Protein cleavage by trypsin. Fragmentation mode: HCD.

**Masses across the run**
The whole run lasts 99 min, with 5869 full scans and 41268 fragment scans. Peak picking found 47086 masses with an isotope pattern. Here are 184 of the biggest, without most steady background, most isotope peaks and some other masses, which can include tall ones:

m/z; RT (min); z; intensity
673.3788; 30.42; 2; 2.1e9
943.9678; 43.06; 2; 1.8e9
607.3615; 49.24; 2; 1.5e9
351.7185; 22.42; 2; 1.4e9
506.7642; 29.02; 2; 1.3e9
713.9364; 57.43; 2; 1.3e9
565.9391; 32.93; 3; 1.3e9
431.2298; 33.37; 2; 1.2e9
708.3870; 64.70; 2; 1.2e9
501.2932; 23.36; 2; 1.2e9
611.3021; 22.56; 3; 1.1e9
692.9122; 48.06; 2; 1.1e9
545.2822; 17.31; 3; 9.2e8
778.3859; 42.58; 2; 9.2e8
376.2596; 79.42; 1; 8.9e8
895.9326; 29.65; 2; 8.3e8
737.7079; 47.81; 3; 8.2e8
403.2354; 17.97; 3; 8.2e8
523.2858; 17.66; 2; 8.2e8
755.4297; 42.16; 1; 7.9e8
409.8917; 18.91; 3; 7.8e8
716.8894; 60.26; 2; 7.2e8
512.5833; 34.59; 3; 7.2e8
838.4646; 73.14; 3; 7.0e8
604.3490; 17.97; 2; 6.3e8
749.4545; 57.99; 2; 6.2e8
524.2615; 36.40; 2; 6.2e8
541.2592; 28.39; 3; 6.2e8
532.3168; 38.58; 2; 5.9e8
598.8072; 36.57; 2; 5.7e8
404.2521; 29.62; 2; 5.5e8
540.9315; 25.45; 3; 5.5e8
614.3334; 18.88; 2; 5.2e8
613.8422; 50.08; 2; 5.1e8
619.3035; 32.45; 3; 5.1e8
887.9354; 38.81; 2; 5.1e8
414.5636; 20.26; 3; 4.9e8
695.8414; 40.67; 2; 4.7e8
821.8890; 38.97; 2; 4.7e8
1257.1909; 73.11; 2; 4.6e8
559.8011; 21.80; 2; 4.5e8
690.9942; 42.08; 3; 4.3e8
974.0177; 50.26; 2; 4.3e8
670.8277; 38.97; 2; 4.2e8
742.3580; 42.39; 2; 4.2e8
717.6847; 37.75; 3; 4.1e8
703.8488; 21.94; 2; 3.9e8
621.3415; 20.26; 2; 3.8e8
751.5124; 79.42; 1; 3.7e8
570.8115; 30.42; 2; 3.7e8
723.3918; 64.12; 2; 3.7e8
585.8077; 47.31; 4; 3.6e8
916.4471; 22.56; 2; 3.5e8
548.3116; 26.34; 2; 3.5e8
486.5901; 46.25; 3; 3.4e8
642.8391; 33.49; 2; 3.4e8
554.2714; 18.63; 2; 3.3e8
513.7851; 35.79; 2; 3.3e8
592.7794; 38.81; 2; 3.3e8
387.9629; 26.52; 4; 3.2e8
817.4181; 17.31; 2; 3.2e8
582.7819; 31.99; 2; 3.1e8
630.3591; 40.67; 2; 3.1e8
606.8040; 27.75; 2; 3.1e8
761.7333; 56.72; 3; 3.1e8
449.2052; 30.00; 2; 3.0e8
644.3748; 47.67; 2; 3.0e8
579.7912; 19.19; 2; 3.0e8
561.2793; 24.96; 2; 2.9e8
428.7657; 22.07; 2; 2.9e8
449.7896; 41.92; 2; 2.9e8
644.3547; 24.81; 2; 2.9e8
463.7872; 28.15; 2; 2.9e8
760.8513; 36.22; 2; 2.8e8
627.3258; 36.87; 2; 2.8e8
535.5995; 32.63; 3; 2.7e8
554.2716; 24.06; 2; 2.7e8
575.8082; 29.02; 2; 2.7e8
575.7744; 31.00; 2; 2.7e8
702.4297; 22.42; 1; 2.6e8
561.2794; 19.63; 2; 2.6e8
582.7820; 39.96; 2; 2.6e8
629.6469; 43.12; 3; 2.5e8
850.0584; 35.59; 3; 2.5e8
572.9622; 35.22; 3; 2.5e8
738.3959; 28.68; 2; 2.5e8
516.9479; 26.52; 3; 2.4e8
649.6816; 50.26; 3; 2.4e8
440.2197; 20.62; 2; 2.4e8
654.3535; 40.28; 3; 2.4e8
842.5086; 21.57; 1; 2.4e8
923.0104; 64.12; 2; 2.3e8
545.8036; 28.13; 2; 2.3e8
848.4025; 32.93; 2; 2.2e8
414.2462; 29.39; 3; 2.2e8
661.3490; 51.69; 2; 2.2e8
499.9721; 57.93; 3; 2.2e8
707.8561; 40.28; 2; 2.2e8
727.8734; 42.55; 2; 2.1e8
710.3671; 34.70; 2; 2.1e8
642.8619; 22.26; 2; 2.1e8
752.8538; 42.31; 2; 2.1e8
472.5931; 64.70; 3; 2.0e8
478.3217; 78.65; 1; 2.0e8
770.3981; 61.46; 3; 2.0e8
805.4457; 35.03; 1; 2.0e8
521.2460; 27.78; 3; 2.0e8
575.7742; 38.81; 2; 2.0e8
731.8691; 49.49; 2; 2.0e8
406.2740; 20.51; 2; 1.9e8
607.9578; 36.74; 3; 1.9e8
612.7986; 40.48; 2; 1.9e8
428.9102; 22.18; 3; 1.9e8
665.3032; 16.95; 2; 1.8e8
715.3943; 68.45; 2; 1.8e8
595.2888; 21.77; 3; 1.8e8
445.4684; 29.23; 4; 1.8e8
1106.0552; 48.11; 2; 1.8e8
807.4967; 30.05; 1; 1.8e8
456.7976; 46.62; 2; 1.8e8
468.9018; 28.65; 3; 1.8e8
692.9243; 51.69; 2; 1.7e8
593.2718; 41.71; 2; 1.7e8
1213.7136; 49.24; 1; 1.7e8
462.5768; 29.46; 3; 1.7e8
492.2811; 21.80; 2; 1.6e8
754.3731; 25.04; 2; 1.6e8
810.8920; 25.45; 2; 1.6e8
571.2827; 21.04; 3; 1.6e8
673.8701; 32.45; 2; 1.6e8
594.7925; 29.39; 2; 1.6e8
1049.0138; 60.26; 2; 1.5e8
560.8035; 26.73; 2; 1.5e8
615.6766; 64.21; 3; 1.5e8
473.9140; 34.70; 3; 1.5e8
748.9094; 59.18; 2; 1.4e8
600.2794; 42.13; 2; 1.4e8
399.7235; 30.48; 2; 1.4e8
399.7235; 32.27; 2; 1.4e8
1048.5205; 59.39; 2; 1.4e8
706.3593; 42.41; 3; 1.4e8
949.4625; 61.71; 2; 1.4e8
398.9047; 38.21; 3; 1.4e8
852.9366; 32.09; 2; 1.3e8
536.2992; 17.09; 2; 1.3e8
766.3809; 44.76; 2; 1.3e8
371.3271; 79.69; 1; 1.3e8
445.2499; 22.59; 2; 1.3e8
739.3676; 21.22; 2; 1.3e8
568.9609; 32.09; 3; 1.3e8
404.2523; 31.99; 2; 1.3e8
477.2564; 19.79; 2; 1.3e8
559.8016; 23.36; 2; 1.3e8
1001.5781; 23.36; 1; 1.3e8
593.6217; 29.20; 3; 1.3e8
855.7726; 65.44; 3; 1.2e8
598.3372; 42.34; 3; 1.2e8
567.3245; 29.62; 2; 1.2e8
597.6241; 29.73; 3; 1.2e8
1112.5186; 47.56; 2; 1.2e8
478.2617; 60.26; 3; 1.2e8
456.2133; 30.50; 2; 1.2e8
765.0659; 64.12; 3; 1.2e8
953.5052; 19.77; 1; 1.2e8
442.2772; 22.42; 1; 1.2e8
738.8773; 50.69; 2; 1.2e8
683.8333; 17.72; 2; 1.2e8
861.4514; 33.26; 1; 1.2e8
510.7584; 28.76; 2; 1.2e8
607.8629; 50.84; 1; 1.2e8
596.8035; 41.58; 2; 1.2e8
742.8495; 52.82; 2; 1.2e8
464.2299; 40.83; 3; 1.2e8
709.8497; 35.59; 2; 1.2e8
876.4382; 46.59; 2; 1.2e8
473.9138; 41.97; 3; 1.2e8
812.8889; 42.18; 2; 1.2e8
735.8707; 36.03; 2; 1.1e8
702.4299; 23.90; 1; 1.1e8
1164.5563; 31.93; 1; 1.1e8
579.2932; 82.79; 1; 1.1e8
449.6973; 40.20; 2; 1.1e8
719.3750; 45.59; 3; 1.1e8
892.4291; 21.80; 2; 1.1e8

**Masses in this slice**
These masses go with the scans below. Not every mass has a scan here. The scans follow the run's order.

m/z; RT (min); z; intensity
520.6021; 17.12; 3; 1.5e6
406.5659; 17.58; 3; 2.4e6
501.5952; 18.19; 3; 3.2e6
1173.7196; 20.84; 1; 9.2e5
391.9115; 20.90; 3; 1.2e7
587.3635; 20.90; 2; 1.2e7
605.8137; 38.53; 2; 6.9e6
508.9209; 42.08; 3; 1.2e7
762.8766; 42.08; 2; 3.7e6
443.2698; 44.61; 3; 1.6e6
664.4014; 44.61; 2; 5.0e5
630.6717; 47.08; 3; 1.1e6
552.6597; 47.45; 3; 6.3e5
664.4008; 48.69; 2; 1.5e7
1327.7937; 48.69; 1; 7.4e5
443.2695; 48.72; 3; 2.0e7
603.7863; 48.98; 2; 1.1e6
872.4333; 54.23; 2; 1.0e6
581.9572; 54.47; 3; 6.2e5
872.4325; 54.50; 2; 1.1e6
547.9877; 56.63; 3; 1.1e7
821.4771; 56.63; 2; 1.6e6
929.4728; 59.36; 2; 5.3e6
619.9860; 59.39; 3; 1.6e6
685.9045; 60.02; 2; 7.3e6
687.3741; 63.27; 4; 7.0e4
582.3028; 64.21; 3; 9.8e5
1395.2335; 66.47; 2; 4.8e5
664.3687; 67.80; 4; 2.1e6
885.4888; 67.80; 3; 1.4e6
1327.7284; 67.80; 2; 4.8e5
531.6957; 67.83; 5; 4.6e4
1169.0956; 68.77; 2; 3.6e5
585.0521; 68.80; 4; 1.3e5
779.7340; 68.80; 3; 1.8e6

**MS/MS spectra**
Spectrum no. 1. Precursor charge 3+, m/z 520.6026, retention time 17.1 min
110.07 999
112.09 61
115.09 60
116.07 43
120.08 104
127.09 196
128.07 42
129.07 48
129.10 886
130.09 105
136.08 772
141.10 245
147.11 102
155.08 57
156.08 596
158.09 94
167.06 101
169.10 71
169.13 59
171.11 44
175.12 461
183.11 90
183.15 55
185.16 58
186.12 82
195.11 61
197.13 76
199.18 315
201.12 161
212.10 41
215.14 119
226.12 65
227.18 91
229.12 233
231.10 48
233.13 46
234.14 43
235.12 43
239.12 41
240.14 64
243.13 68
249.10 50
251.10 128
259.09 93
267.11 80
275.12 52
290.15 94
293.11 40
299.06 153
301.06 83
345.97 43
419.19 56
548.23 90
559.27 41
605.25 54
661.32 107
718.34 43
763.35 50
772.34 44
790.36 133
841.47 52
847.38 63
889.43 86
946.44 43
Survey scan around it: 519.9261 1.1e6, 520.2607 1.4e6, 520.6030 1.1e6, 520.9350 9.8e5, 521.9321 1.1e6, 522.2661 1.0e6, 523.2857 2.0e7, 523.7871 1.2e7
Peptide candidates:
1. KEEVK(cam)VEIEEDR - outside chance
2. KEE(cam)VKVEIEEDR - outside chance
3. K(cam)EEVKVEIEEDR - outside chance
Ion assignments, assuming the first:
175.12: y1
290.15: y2
419.19: y3
548.23: y4
661.32: y5
790.36: y6
889.43: y7
158.09: y1-NH3
772.34: y6-H2O
240.14: b2-H2O
235.12: b4-NH3²⁺
112.09: Imm-R-NH3

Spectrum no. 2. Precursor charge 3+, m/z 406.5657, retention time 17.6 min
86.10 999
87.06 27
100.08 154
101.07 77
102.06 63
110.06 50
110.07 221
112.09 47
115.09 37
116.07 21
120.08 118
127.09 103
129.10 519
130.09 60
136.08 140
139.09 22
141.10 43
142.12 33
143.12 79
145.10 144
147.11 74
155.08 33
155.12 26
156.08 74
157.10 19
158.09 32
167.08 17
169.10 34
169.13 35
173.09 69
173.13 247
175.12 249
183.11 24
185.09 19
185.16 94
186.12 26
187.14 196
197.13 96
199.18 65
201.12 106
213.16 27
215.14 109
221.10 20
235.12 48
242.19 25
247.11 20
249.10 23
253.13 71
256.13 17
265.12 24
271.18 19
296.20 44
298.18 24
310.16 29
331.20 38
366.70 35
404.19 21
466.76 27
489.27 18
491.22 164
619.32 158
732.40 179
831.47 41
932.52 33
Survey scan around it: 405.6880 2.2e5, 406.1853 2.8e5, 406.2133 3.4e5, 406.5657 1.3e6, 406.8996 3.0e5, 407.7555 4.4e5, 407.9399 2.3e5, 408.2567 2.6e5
Peptide candidates:
1. ATLTVLKSNDR - secure
Ion assignments:
175.12: y1
404.19: y3
491.22: y4
619.32: y5
310.16: y5²⁺
732.40: y6
366.70: y6²⁺
831.47: y7
932.52: y8
466.76: y8²⁺
173.09: b2
158.09: y1-NH3
155.08: b2-H2O
145.10: a2
86.10: Imm-L/I
87.06: Imm-N
112.09: Imm-R-NH3

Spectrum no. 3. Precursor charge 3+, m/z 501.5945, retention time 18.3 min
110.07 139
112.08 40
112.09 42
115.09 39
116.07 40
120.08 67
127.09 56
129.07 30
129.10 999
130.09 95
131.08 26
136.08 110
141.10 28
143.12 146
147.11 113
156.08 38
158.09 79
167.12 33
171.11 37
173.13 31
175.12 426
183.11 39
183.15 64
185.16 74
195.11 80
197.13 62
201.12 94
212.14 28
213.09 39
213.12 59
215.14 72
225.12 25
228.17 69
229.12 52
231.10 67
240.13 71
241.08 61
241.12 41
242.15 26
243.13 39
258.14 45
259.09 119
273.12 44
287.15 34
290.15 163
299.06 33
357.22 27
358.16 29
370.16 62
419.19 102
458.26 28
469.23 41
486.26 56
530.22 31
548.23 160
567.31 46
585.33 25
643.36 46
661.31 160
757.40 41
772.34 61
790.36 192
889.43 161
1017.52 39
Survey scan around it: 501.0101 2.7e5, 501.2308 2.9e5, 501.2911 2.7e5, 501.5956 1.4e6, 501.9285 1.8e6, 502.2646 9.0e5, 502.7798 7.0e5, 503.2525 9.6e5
Peptide candidates:
1. KEEVKVEIEEDR - secure
Ion assignments:
175.12: y1
290.15: y2
419.19: y3
548.23: y4
661.31: y5
790.36: y6
889.43: y7
1017.52: y8
258.14: b2
486.26: b4
357.22: b6²⁺
158.09: y1-NH3
273.12: y2-NH3
530.22: y4-H2O
240.13: b2-H2O
241.12: b2-NH3
370.16: b3-NH3
469.23: b4-NH3
458.26: a4
358.16: EEV internal
112.09: Imm-R-NH3

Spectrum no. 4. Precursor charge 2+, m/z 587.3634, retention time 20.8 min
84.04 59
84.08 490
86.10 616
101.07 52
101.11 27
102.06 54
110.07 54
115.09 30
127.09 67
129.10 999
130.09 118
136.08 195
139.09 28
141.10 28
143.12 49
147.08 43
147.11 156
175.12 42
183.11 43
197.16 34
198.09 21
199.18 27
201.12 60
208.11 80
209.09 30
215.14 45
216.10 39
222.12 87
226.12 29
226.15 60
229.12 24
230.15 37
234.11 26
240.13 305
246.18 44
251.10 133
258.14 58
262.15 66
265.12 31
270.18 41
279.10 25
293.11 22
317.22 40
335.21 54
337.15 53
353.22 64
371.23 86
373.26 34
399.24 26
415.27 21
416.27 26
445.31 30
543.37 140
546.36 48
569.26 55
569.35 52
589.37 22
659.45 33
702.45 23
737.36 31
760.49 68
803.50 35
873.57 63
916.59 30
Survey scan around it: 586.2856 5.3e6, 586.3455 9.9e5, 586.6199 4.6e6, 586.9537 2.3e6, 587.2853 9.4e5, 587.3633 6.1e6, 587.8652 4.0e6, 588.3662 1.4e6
Peptide candidates:
1. EKLTLTK(carb)AVK - favoured
Ion assignments:
147.11: y1
246.18: y2
317.22: y3
589.37: y5
702.45: y6
803.50: y7
916.59: y8
258.14: b2
371.23: b3
129.10: y1-H2O
130.09: y1-NH3
240.13: b2-H2O
353.22: b3-H2O
102.06: a1
230.15: a2
84.04: Imm-E-H2O
84.08: Imm-K-NH3
86.10: Imm-L/I
101.11: Imm-K

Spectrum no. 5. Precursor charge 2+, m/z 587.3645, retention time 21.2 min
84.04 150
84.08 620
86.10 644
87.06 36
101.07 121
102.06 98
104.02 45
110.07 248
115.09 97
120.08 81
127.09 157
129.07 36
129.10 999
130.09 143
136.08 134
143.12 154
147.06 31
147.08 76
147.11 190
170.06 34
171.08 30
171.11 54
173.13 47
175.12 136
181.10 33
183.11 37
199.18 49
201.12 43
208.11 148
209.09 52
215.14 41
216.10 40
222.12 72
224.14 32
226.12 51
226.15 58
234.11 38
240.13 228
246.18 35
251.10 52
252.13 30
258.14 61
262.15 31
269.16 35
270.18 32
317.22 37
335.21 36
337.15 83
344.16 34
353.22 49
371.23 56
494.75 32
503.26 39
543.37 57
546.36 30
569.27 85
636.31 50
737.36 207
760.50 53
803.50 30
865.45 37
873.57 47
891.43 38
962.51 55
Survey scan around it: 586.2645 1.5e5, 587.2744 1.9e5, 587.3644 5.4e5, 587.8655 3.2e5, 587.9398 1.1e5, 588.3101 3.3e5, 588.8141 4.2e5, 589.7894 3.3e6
Peptide candidates:
1. EKLTLTK(carb)AVK - probable
Ion assignments:
147.11: y1
246.18: y2
317.22: y3
803.50: y7
258.14: b2
371.23: b3
129.10: y1-H2O
130.09: y1-NH3
240.13: b2-H2O
353.22: b3-H2O
102.06: a1
84.04: Imm-E-H2O
84.08: Imm-K-NH3
86.10: Imm-L/I

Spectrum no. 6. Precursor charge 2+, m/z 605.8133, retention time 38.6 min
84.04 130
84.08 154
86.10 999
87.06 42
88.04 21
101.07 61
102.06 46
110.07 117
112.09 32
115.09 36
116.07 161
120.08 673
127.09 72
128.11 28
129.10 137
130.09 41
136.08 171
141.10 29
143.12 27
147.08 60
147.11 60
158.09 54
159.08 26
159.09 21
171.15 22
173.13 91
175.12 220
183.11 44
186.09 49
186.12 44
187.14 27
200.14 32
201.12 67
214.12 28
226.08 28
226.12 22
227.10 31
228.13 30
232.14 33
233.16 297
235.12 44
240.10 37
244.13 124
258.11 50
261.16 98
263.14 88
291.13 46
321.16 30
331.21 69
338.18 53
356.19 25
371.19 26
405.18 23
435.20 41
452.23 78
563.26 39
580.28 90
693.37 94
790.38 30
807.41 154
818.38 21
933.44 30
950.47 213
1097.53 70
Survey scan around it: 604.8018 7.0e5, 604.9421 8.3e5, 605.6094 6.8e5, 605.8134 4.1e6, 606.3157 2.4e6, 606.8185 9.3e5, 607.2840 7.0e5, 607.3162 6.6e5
Peptide candidates:
1. IFE(me)NLQNYR - uncertain
2. LFE(me)NLQNYR - uncertain
Ion assignments, assuming the first:
175.12: y1
338.18: y2
452.23: y3
580.28: y4
693.37: y5
807.41: y6
950.47: y7
1097.53: y8
261.16: b2
158.09: y1-NH3
321.16: y2-NH3
435.20: y3-NH3
563.26: y4-NH3
790.38: y6-NH3
933.44: y7-NH3
233.16: a2
200.14: NL-CO internal
228.13: NL internal
240.10: E(me)N-H2O internal
258.11: E(me)N internal
263.14: FE(me)-CO internal
291.13: FE(me) internal
356.19: NLQ internal
371.19: E(me)NL internal
405.18: FE(me)N internal
84.04: Imm-Q-NH3
86.10: Imm-L/I
87.06: Imm-N
101.07: Imm-Q
112.09: Imm-R-NH3
120.08: Imm-F
136.08: Imm-Y

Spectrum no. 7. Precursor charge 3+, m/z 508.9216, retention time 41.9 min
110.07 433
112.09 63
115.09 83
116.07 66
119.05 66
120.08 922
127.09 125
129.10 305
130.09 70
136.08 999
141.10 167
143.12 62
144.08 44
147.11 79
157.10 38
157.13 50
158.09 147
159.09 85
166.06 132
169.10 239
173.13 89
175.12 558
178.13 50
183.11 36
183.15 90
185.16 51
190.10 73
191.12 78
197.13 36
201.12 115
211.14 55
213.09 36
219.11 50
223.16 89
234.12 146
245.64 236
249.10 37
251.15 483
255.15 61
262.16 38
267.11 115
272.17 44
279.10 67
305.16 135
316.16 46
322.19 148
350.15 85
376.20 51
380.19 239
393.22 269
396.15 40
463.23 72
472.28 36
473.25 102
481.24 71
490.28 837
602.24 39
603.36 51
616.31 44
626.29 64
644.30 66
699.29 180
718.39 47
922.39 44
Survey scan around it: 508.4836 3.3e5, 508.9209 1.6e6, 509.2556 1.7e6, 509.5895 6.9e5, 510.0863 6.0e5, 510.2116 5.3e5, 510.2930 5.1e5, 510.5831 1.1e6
Peptide candidates:
1. LHETYYDIPAFR - secure
Ion assignments:
175.12: y1
322.19: y2
393.22: y3
490.28: y4
245.64: y4²⁺
603.36: y5
718.39: y6
251.15: b2
380.19: b3
481.24: b4
644.30: b5
922.39: b7
158.09: y1-NH3
305.16: y2-NH3
376.20: y3-NH3
473.25: y4-NH3
463.23: b4-H2O
626.29: b5-H2O
223.16: a2
616.31: a5
141.10: PA-CO internal
169.10: PA internal
183.15: IP-CO internal
191.12: AF-CO internal
211.14: IP internal
219.11: AF internal
249.10: HE-H2O internal
267.11: HE internal
279.10: YD internal
316.16: PAF internal
110.07: Imm-H
112.09: Imm-R-NH3
120.08: Imm-F
136.08: Imm-Y

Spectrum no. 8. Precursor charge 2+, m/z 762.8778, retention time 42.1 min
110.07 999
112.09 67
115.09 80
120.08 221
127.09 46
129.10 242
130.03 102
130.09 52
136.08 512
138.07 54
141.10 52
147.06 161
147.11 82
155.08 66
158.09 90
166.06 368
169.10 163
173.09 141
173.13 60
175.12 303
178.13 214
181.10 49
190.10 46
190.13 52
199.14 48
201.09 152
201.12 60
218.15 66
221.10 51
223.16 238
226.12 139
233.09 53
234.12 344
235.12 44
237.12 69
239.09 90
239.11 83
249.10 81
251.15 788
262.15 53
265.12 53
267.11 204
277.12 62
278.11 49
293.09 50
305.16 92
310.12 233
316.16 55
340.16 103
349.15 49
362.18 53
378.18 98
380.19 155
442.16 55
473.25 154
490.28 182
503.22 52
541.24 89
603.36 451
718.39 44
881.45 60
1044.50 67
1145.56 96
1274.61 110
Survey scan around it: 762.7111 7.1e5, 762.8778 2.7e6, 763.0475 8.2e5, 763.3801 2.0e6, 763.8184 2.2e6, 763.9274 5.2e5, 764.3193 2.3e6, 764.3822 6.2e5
The same neutral mass as scan 7, at another charge and at about the same time. Recurring here: that scan's b2, b3, y1, y4, y5 and y6.
Peptide candidates:
1. LHETYYDIPAFR - secure
Ion assignments:
175.12: y1
490.28: y4
603.36: y5
718.39: y6
881.45: y7
1044.50: y8
1145.56: y9
1274.61: y10
251.15: b2
380.19: b3
158.09: y1-NH3
305.16: y2-NH3
473.25: y4-NH3
362.18: b3-H2O
223.16: a2
141.10: PA-CO internal
169.10: PA internal
237.12: TY-CO internal
239.11: HE-CO internal
249.10: HE-H2O internal
265.12: TY internal
267.11: HE internal
316.16: PAF internal
442.16: YYD internal
110.07: Imm-H
112.09: Imm-R-NH3
120.08: Imm-F
136.08: Imm-Y

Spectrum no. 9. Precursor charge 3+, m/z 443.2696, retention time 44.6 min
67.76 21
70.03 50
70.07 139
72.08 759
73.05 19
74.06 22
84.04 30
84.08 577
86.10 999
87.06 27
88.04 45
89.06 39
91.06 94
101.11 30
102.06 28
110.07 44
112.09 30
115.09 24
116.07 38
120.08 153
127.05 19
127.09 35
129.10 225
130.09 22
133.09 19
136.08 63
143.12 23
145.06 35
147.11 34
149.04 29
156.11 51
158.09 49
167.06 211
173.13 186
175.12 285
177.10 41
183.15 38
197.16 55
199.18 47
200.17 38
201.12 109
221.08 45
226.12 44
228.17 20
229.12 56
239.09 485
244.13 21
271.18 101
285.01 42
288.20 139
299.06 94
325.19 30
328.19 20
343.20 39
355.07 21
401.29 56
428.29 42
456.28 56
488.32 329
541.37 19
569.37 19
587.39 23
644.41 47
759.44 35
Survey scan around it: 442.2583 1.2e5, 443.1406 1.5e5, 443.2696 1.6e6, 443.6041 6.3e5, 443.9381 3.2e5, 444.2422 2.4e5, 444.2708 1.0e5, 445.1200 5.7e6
Peptide candidates:
1. KVDLLDGVSIIR - secure
Ion assignments:
175.12: y1
288.20: y2
401.29: y3
488.32: y4
587.39: y5
644.41: y6
759.44: y7
228.17: b2
343.20: b3
456.28: b4
569.37: b5
158.09: y1-NH3
271.18: y2-NH3
325.19: b3-H2O
101.11: a1
200.17: a2
428.29: a4
541.37: a5
173.13: SI-CO internal
201.12: SI internal
226.12: GVS-H2O internal
229.12: DL internal
244.13: GVS internal
328.19: VDL internal
72.08: Imm-V
84.08: Imm-K-NH3
86.10: Imm-L/I
88.04: Imm-D
112.09: Imm-R-NH3

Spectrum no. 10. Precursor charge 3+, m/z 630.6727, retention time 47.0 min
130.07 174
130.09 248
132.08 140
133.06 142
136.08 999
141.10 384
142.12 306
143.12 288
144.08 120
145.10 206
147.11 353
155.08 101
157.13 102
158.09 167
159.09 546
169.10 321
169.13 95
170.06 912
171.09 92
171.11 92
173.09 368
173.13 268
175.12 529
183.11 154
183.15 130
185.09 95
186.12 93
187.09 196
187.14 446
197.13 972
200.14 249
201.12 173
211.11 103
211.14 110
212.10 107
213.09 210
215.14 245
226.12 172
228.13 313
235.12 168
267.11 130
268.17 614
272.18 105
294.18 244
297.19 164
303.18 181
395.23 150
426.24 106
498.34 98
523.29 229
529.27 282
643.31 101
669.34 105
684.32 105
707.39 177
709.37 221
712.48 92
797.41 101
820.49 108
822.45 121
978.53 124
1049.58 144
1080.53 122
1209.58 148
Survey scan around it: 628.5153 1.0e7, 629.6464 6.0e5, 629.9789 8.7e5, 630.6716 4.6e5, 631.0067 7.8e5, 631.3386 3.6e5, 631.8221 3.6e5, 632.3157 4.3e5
Peptide candidates:
1. ITAVPAKEEEIWGATFK - secure
Ion assignments:
147.11: y1
294.18: y2
395.23: y3
523.29: y5
709.37: y6
822.45: y7
1080.53: y9
1209.58: y10
669.34: y11²⁺
215.14: b2
130.09: y1-NH3
197.13: b2-H2O
268.17: b3-H2O
187.14: a2
297.19: PAK internal
426.24: PAKE internal
684.32: PAKEEE internal
159.09: Imm-W

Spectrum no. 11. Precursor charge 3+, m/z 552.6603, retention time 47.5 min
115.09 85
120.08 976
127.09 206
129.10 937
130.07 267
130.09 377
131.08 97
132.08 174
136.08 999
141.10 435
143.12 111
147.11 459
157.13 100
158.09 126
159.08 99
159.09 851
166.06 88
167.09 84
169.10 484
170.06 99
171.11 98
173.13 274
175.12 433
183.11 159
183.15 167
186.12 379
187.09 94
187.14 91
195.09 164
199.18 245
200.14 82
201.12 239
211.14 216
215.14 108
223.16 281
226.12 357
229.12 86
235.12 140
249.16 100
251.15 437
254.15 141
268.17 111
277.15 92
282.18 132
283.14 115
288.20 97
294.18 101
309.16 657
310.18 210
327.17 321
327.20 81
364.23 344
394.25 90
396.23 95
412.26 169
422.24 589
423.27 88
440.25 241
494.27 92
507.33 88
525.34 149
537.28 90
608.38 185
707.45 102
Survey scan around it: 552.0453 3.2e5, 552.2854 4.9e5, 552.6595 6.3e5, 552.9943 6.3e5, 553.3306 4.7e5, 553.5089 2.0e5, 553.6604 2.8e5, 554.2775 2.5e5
Peptide candidates:
1. LLHLSAQWVK(cam)LYK - favoured
Ion assignments:
147.11: y1
310.18: y2
423.27: y3
608.38: y4
707.45: y5
364.23: b3
129.10: y1-H2O
130.09: y1-NH3
199.18: a2
136.08: Imm-Y
159.09: Imm-W

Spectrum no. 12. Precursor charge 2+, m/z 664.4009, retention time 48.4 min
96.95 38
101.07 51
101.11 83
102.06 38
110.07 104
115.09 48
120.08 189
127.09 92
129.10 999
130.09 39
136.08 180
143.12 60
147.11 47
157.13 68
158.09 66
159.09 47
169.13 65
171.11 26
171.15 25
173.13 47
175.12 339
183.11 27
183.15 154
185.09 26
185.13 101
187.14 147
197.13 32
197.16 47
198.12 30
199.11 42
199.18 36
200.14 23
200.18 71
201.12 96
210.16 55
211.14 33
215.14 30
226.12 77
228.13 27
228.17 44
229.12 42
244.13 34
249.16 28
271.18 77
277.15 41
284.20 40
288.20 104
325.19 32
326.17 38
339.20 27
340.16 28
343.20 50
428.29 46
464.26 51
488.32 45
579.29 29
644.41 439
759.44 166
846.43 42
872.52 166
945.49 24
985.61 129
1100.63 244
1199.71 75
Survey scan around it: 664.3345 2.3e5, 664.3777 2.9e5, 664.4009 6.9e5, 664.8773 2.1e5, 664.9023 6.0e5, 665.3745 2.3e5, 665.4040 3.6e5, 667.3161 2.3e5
The same neutral mass as scan 9, in a different charge state, but 4 min later. Recurring here: that scan's b2, b3, y1, y2, y4, y6 and y7.
Peptide candidates:
1. KVDLLDGVSIIR - secure
Ion assignments:
175.12: y1
288.20: y2
488.32: y4
644.41: y6
759.44: y7
872.52: y8
985.61: y9
1100.63: y10
1199.71: y11
228.17: b2
343.20: b3
464.26: b9²⁺
158.09: y1-NH3
271.18: y2-NH3
210.16: b2-H2O
211.14: b2-NH3
325.19: b3-H2O
326.17: b3-NH3
101.11: a1
200.18: a2
173.13: SI-CO internal
183.11: SI-H2O internal
201.12: SI internal
226.12: GVS-H2O internal
229.12: DL internal
244.13: GVS internal

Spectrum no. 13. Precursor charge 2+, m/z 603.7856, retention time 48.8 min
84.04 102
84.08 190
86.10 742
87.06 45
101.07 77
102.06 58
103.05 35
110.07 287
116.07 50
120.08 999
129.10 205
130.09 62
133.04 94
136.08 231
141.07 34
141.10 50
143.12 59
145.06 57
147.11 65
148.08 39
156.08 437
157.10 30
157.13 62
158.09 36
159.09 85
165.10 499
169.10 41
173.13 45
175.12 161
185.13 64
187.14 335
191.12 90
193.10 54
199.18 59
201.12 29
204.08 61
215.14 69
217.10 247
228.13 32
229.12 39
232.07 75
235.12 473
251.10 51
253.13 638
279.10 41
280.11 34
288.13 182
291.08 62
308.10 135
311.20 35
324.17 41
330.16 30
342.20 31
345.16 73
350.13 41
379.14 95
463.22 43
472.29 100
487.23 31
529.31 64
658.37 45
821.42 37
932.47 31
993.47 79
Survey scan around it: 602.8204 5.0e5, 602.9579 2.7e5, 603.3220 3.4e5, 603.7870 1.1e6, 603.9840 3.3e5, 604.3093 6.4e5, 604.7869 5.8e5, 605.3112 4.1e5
Peptide candidates:
1. FC(cam)ALIDYAPH - secure
Ion assignments:
156.08: y1
253.13: y2
324.17: y3
487.23: y4
308.10: b2
379.14: b3
235.12: y2-H2O
280.11: a2
141.10: AP-CO internal
157.13: AL-CO internal
169.10: AP internal
185.13: AL internal
201.12: ID-CO internal
204.08: C(cam)A-CO internal
229.12: ID internal
232.07: C(cam)A internal
251.10: DY-CO internal
279.10: DY internal
342.20: LID internal
345.16: C(cam)AL internal
350.13: DYA internal
86.10: Imm-L/I
110.07: Imm-H
120.08: Imm-F
133.04: Imm-C(cam)
136.08: Imm-Y

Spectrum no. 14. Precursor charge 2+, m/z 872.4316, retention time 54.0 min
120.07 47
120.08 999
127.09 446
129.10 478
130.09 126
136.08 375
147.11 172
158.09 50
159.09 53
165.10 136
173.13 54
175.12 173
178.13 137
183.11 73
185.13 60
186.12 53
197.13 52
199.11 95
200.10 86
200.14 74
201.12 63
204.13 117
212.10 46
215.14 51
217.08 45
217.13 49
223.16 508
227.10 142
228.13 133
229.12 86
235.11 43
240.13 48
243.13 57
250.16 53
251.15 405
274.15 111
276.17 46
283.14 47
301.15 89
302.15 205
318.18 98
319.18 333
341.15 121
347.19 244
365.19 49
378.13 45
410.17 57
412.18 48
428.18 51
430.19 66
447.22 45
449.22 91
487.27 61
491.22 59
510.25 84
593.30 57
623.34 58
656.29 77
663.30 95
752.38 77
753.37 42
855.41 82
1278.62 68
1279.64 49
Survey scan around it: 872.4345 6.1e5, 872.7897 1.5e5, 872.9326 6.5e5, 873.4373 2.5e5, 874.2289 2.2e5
Peptide candidates:
1. HLNLDFDLITDENGK - secure
Ion assignments:
147.11: y1
204.13: y2
318.18: y3
447.22: y4
663.30: y6
251.15: b2
365.19: b3
593.30: b5
129.10: y1-H2O
130.09: y1-NH3
186.12: y2-H2O
301.15: y3-NH3
430.19: y4-NH3
347.19: b3-H2O
1279.64: b11-H2O
223.16: a2
378.13: DFD internal
120.08: Imm-F

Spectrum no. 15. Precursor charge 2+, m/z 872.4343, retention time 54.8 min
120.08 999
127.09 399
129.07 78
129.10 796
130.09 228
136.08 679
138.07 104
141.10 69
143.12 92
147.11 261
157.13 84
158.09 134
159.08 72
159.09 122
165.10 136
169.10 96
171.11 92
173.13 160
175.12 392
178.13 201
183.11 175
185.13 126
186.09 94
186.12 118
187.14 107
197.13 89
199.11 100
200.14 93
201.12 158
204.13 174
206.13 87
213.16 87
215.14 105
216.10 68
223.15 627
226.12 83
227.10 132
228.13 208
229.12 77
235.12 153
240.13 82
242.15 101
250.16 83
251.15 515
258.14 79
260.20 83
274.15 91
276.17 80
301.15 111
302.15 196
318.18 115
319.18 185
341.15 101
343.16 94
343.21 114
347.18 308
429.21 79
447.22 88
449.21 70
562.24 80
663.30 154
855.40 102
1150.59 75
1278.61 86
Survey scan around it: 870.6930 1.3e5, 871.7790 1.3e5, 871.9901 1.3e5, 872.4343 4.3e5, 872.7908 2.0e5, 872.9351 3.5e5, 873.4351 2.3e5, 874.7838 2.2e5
Same precursor as scan 14. Recurring here: that scan's b2, y1, y2, y3, y4 and y6.
Peptide candidates:
1. HLNLDFDLITDENGK - secure
Ion assignments:
147.11: y1
204.13: y2
318.18: y3
447.22: y4
562.24: y5
663.30: y6
251.15: b2
855.40: b7
129.10: y1-H2O
130.09: y1-NH3
186.12: y2-H2O
301.15: y3-NH3
429.21: y4-H2O
347.18: b3-H2O
223.15: a2
343.16: NLD internal
120.08: Imm-F

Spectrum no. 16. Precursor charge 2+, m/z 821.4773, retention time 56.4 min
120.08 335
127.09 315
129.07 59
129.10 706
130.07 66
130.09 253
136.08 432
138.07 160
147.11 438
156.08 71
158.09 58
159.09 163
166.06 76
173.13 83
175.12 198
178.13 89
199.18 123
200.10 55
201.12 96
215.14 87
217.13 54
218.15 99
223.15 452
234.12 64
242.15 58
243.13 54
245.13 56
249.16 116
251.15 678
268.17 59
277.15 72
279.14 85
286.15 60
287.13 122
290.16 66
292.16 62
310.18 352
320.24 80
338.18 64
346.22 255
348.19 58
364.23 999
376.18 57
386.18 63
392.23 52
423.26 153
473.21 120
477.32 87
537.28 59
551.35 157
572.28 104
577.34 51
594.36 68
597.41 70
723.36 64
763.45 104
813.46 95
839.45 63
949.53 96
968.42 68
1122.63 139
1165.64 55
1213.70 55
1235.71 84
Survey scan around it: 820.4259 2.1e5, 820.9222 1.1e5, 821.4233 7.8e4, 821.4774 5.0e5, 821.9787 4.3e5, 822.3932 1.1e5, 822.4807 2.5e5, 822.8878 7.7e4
Peptide candidates:
1. LLHLSAQWVK(carb)LYK - probable
Ion assignments:
147.11: y1
310.18: y2
423.26: y3
594.36: y4
1165.64: y9
364.23: b3
477.32: b4
763.45: b7
949.53: b8
129.10: y1-H2O
130.09: y1-NH3
292.16: y2-H2O
577.34: y4-NH3
346.22: b3-H2O
199.18: a2
287.13: SAQ internal
338.18: HLS internal
386.18: AQW internal
473.21: SAQW internal
136.08: Imm-Y
159.09: Imm-W

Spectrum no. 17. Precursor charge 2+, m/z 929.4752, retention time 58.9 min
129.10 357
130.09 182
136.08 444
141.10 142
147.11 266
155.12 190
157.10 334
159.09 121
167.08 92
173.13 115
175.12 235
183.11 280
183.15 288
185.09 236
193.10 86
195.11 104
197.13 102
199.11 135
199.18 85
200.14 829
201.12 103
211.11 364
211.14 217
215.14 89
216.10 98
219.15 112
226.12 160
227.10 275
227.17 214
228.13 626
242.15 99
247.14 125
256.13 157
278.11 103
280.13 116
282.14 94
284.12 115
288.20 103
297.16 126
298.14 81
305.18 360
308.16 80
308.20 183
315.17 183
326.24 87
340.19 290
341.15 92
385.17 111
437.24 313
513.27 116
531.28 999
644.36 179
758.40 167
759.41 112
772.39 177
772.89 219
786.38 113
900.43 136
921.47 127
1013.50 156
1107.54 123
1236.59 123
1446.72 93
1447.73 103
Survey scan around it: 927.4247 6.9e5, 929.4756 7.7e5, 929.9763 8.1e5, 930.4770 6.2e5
Peptide candidates:
1. NISPPLEWYNLPEGTK - secure
Ion assignments:
147.11: y1
305.18: y3
531.28: y5
644.36: y6
758.40: y7
921.47: y8
1107.54: y9
1236.59: y10
1446.72: y12
772.39: y13²⁺
228.13: b2
315.17: b3
129.10: y1-H2O
130.09: y1-NH3
513.27: y5-H2O
211.11: b2-NH3
297.16: b3-H2O
298.14: b3-NH3
200.14: a2
157.10: SP-CO internal
167.08: SP-H2O internal
173.13: IS-CO internal
183.11: IS-H2O internal
183.15: PL-CO internal
185.09: SP internal
195.11: PP internal
199.11: PE-CO internal
201.12: IS internal
211.14: PL internal
227.10: PE internal
278.11: YN internal
282.14: SPP internal
284.12: PEG internal
308.20: PPL internal
340.19: PLE internal
385.17: PEGT internal
437.24: PPLE internal
786.38: PPLEWY internal
136.08: Imm-Y
159.09: Imm-W
772.89: y13²⁺ M+1

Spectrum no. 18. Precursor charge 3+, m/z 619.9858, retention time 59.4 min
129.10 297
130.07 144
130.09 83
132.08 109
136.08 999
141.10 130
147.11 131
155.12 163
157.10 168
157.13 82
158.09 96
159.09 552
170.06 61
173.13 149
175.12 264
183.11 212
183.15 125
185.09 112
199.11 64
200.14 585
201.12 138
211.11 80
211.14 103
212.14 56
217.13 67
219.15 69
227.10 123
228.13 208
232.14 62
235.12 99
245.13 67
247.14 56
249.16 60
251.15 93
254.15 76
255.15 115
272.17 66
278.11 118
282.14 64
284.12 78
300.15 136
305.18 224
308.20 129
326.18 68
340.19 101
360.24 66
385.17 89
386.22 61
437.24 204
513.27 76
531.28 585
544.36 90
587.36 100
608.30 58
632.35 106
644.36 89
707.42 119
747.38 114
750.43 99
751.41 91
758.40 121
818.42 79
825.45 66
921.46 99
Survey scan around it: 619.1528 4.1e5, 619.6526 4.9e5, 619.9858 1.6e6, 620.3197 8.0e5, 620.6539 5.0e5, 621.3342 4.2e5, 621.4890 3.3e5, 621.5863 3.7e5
Same neutral mass as scan 17, at another charge and at about the same time. The peaks in common include that scan's b2, y1, y3, y5, y6, y7 and y8.
Peptide candidates:
1. NISPPLEWYNLPEGTK - secure
Ion assignments:
147.11: y1
305.18: y3
531.28: y5
644.36: y6
758.40: y7
921.46: y8
228.13: b2
129.10: y1-H2O
130.09: y1-NH3
513.27: y5-H2O
211.11: b2-NH3
200.14: a2
157.10: SP-CO internal
173.13: IS-CO internal
183.11: IS-H2O internal
183.15: PL-CO internal
185.09: SP internal
199.11: PE-CO internal
201.12: IS internal
211.14: PL internal
227.10: PE internal
278.11: YN internal
282.14: SPP internal
284.12: PEG internal
308.20: PPL internal
340.19: PLE internal
385.17: PEGT internal
437.24: PPLE internal
136.08: Imm-Y
159.09: Imm-W

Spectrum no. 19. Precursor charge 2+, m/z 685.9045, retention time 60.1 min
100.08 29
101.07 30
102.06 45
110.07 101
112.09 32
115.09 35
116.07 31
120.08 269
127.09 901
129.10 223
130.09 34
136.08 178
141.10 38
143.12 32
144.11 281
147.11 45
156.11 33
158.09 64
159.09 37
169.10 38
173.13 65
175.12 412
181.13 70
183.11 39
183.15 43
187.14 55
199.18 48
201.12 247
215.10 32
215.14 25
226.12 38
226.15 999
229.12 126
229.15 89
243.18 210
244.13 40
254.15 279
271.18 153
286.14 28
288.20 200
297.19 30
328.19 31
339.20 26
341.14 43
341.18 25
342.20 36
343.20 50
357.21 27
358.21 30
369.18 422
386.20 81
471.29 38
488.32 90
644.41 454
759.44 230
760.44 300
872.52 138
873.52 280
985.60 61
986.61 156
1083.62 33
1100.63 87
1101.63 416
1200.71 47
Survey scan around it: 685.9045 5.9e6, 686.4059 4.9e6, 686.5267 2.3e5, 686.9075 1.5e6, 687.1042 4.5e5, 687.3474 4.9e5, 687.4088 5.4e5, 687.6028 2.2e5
Relative to scan 12, this peptide measures about 43.01 Da heavier. The peaks in common include that scan's y1, y2, y4, y6, y7, y8, y9 and y10. Moved by the same mass: scan 12's b2 to 271.18, b3 to 386.20.
Peptide candidates:
1. K(carb)VDLLDGVSIIR - favoured
Ion assignments:
175.12: y1
288.20: y2
488.32: y4
644.41: y6
759.44: y7
872.52: y8
985.60: y9
1100.63: y10
271.18: b2
386.20: b3
158.09: y1-NH3
471.29: y4-NH3
254.15: b2-NH3
369.18: b3-NH3
144.11: a1
243.18: a2
358.21: a3
226.12: GVS-H2O internal
244.13: GVS internal
286.14: LDG internal
328.19: VDL internal
342.20: DLL internal
357.21: GVSI internal
112.09: Imm-R-NH3

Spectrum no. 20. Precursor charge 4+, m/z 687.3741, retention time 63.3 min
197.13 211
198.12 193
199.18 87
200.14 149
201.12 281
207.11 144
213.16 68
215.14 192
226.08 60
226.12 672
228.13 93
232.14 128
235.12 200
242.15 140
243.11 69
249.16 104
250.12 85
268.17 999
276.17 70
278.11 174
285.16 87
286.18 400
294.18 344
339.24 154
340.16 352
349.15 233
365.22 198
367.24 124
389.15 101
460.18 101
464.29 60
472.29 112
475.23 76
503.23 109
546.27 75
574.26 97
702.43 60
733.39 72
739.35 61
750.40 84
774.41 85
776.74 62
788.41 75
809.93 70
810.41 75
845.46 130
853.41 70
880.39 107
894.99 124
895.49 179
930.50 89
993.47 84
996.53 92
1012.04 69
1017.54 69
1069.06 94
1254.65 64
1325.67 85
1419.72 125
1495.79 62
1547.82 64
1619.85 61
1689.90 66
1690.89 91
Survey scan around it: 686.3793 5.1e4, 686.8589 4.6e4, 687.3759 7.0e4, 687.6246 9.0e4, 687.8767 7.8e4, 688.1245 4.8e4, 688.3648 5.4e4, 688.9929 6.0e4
Peptide candidates:
1. ALTVPQNYAVAAKSLSDRFSYVAFK - probable
Ion assignments:
294.18: y2
365.22: y3
464.29: y4
1017.54: y8
1419.72: y12
1547.82: y13
774.41: y13²⁺
809.93: y14²⁺
1689.90: y15
845.46: y15²⁺
894.99: y16²⁺
930.50: y17²⁺
1012.04: y18²⁺
1069.06: y19²⁺
286.18: b3
276.17: y2-H2O
268.17: b3-H2O
367.24: b4-H2O
242.15: AVA internal
340.16: PQN internal
349.15: NYA internal
503.23: PQNY internal
574.26: PQNYA internal
895.49: y16²⁺ M+1
1690.89: y15 M+1

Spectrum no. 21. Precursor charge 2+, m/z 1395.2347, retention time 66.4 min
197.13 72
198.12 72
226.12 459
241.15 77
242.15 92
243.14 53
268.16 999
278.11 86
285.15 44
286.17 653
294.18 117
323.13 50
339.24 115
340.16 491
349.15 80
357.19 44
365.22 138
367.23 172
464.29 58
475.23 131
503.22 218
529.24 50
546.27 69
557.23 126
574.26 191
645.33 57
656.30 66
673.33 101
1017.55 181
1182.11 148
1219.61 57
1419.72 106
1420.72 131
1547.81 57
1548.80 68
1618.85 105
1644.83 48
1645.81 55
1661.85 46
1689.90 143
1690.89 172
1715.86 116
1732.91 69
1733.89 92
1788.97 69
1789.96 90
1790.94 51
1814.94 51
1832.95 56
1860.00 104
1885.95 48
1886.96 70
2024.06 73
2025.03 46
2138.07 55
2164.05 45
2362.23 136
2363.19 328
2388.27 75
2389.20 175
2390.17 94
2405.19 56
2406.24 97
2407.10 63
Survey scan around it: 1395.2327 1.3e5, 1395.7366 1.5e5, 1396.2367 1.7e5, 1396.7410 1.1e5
Peptide candidates: not identified

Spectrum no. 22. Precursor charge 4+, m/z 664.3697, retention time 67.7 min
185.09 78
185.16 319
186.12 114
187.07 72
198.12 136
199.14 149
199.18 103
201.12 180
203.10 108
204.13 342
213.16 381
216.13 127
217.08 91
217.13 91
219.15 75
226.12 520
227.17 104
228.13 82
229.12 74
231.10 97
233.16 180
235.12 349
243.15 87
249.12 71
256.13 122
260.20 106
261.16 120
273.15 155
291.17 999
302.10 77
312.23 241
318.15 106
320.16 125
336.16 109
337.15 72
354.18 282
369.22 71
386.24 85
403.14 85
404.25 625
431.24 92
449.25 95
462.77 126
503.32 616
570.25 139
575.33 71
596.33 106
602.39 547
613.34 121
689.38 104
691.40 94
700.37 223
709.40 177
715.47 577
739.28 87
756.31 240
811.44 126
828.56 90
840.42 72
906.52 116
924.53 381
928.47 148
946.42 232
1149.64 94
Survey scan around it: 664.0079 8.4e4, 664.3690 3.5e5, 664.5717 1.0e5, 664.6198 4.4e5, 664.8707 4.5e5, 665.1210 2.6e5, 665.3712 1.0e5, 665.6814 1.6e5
Peptide candidates:
1. SKPHTIFLPQQTDADFILVVLSGK - secure
Ion assignments:
204.13: y2
291.17: y3
404.25: y4
503.32: y5
602.39: y6
715.47: y7
828.56: y8
689.38: y13²⁺
216.13: b2
811.44: b7
924.53: b8
462.77: b8²⁺
1149.64: b10
840.42: b15²⁺
186.12: y2-H2O
273.15: y3-H2O
386.24: y4-H2O
198.12: b2-H2O
906.52: b8-H2O
185.16: LV-CO internal
187.07: DA internal
199.14: VV internal
199.18: IL-CO internal
201.12: LS internal
213.16: LV internal
217.08: TD internal
226.12: PQ internal
227.17: IL internal
233.16: IF-CO internal
235.12: PH internal
261.16: IF internal
302.10: DAD internal
312.23: LVV internal
318.15: PHT-H2O internal
336.16: PHT internal
354.18: PQQ internal
403.14: TDAD internal
449.25: PHTI internal
570.25: PQQTD internal
709.40: PHTIFL internal

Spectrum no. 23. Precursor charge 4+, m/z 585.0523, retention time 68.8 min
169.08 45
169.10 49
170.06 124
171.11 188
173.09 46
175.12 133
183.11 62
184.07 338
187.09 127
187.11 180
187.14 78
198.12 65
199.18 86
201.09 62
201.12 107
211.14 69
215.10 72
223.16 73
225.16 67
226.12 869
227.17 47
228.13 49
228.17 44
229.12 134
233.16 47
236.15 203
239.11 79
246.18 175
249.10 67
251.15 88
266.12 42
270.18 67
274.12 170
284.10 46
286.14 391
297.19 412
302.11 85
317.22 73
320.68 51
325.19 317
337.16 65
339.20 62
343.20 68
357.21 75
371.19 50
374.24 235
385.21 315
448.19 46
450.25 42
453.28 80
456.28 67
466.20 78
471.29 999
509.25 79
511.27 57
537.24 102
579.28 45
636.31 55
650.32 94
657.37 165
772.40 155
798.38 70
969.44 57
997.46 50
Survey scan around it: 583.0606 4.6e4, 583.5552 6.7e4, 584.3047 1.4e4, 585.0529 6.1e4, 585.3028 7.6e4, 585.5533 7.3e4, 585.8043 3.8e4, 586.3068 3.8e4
Peptide candidates:
1. VGLDVAEAQHLFDGLDWPGAVK - probable
Ion assignments:
246.18: y2
317.22: y3
374.24: y4
471.29: y5
236.15: y5²⁺
657.37: y6
772.40: y7
270.18: b3
385.21: b4
228.17: y2-H2O
357.21: y4-NH3
320.68: y6-NH3²⁺
226.12: PGA internal
228.13: GAV internal
286.14: GLD internal
325.19: PGAV internal
337.16: AQH internal
371.19: VAEA internal
450.25: AQHL internal
466.20: EAQH internal

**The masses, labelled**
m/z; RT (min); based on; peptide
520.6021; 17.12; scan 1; KEEVK(cam)VEIEEDR (only a guess)
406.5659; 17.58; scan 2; ATLTVLKSNDR
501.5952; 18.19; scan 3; KEEVKVEIEEDR
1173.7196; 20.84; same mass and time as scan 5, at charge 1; EKLTLTK(carb)AVK
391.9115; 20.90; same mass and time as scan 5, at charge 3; EKLTLTK(carb)AVK
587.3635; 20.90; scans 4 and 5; EKLTLTK(carb)AVK
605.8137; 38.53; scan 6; IFE(me)NLQNYR (I or L uncertain)
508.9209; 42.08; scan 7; LHETYYDIPAFR
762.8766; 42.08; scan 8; LHETYYDIPAFR
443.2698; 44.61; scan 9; KVDLLDGVSIIR
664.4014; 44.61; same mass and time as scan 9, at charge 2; KVDLLDGVSIIR
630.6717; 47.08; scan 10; ITAVPAKEEEIWGATFK
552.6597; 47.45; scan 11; LLHLSAQWVK(cam)LYK (uncertain)
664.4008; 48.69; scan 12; KVDLLDGVSIIR
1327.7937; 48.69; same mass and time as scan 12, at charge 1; KVDLLDGVSIIR
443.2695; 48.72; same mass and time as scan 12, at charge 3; KVDLLDGVSIIR
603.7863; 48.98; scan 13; FC(cam)ALIDYAPH
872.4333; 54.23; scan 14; HLNLDFDLITDENGK
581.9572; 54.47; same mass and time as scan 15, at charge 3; HLNLDFDLITDENGK
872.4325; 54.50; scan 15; HLNLDFDLITDENGK
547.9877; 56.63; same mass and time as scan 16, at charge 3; LLHLSAQWVK(carb)LYK
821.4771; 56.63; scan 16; LLHLSAQWVK(carb)LYK
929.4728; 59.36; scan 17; NISPPLEWYNLPEGTK
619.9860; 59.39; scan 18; NISPPLEWYNLPEGTK
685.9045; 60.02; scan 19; K(carb)VDLLDGVSIIR (uncertain)
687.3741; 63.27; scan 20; ALTVPQNYAVAAKSLSDRFSYVAFK
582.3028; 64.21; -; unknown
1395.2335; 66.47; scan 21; unknown
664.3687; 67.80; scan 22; SKPHTIFLPQQTDADFILVVLSGK
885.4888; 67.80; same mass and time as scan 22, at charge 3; SKPHTIFLPQQTDADFILVVLSGK
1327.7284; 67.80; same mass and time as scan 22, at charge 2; SKPHTIFLPQQTDADFILVVLSGK
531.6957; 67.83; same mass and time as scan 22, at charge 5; SKPHTIFLPQQTDADFILVVLSGK
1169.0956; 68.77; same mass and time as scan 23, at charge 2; VGLDVAEAQHLFDGLDWPGAVK
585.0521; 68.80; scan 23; VGLDVAEAQHLFDGLDWPGAVK
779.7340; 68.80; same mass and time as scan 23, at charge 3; VGLDVAEAQHLFDGLDWPGAVK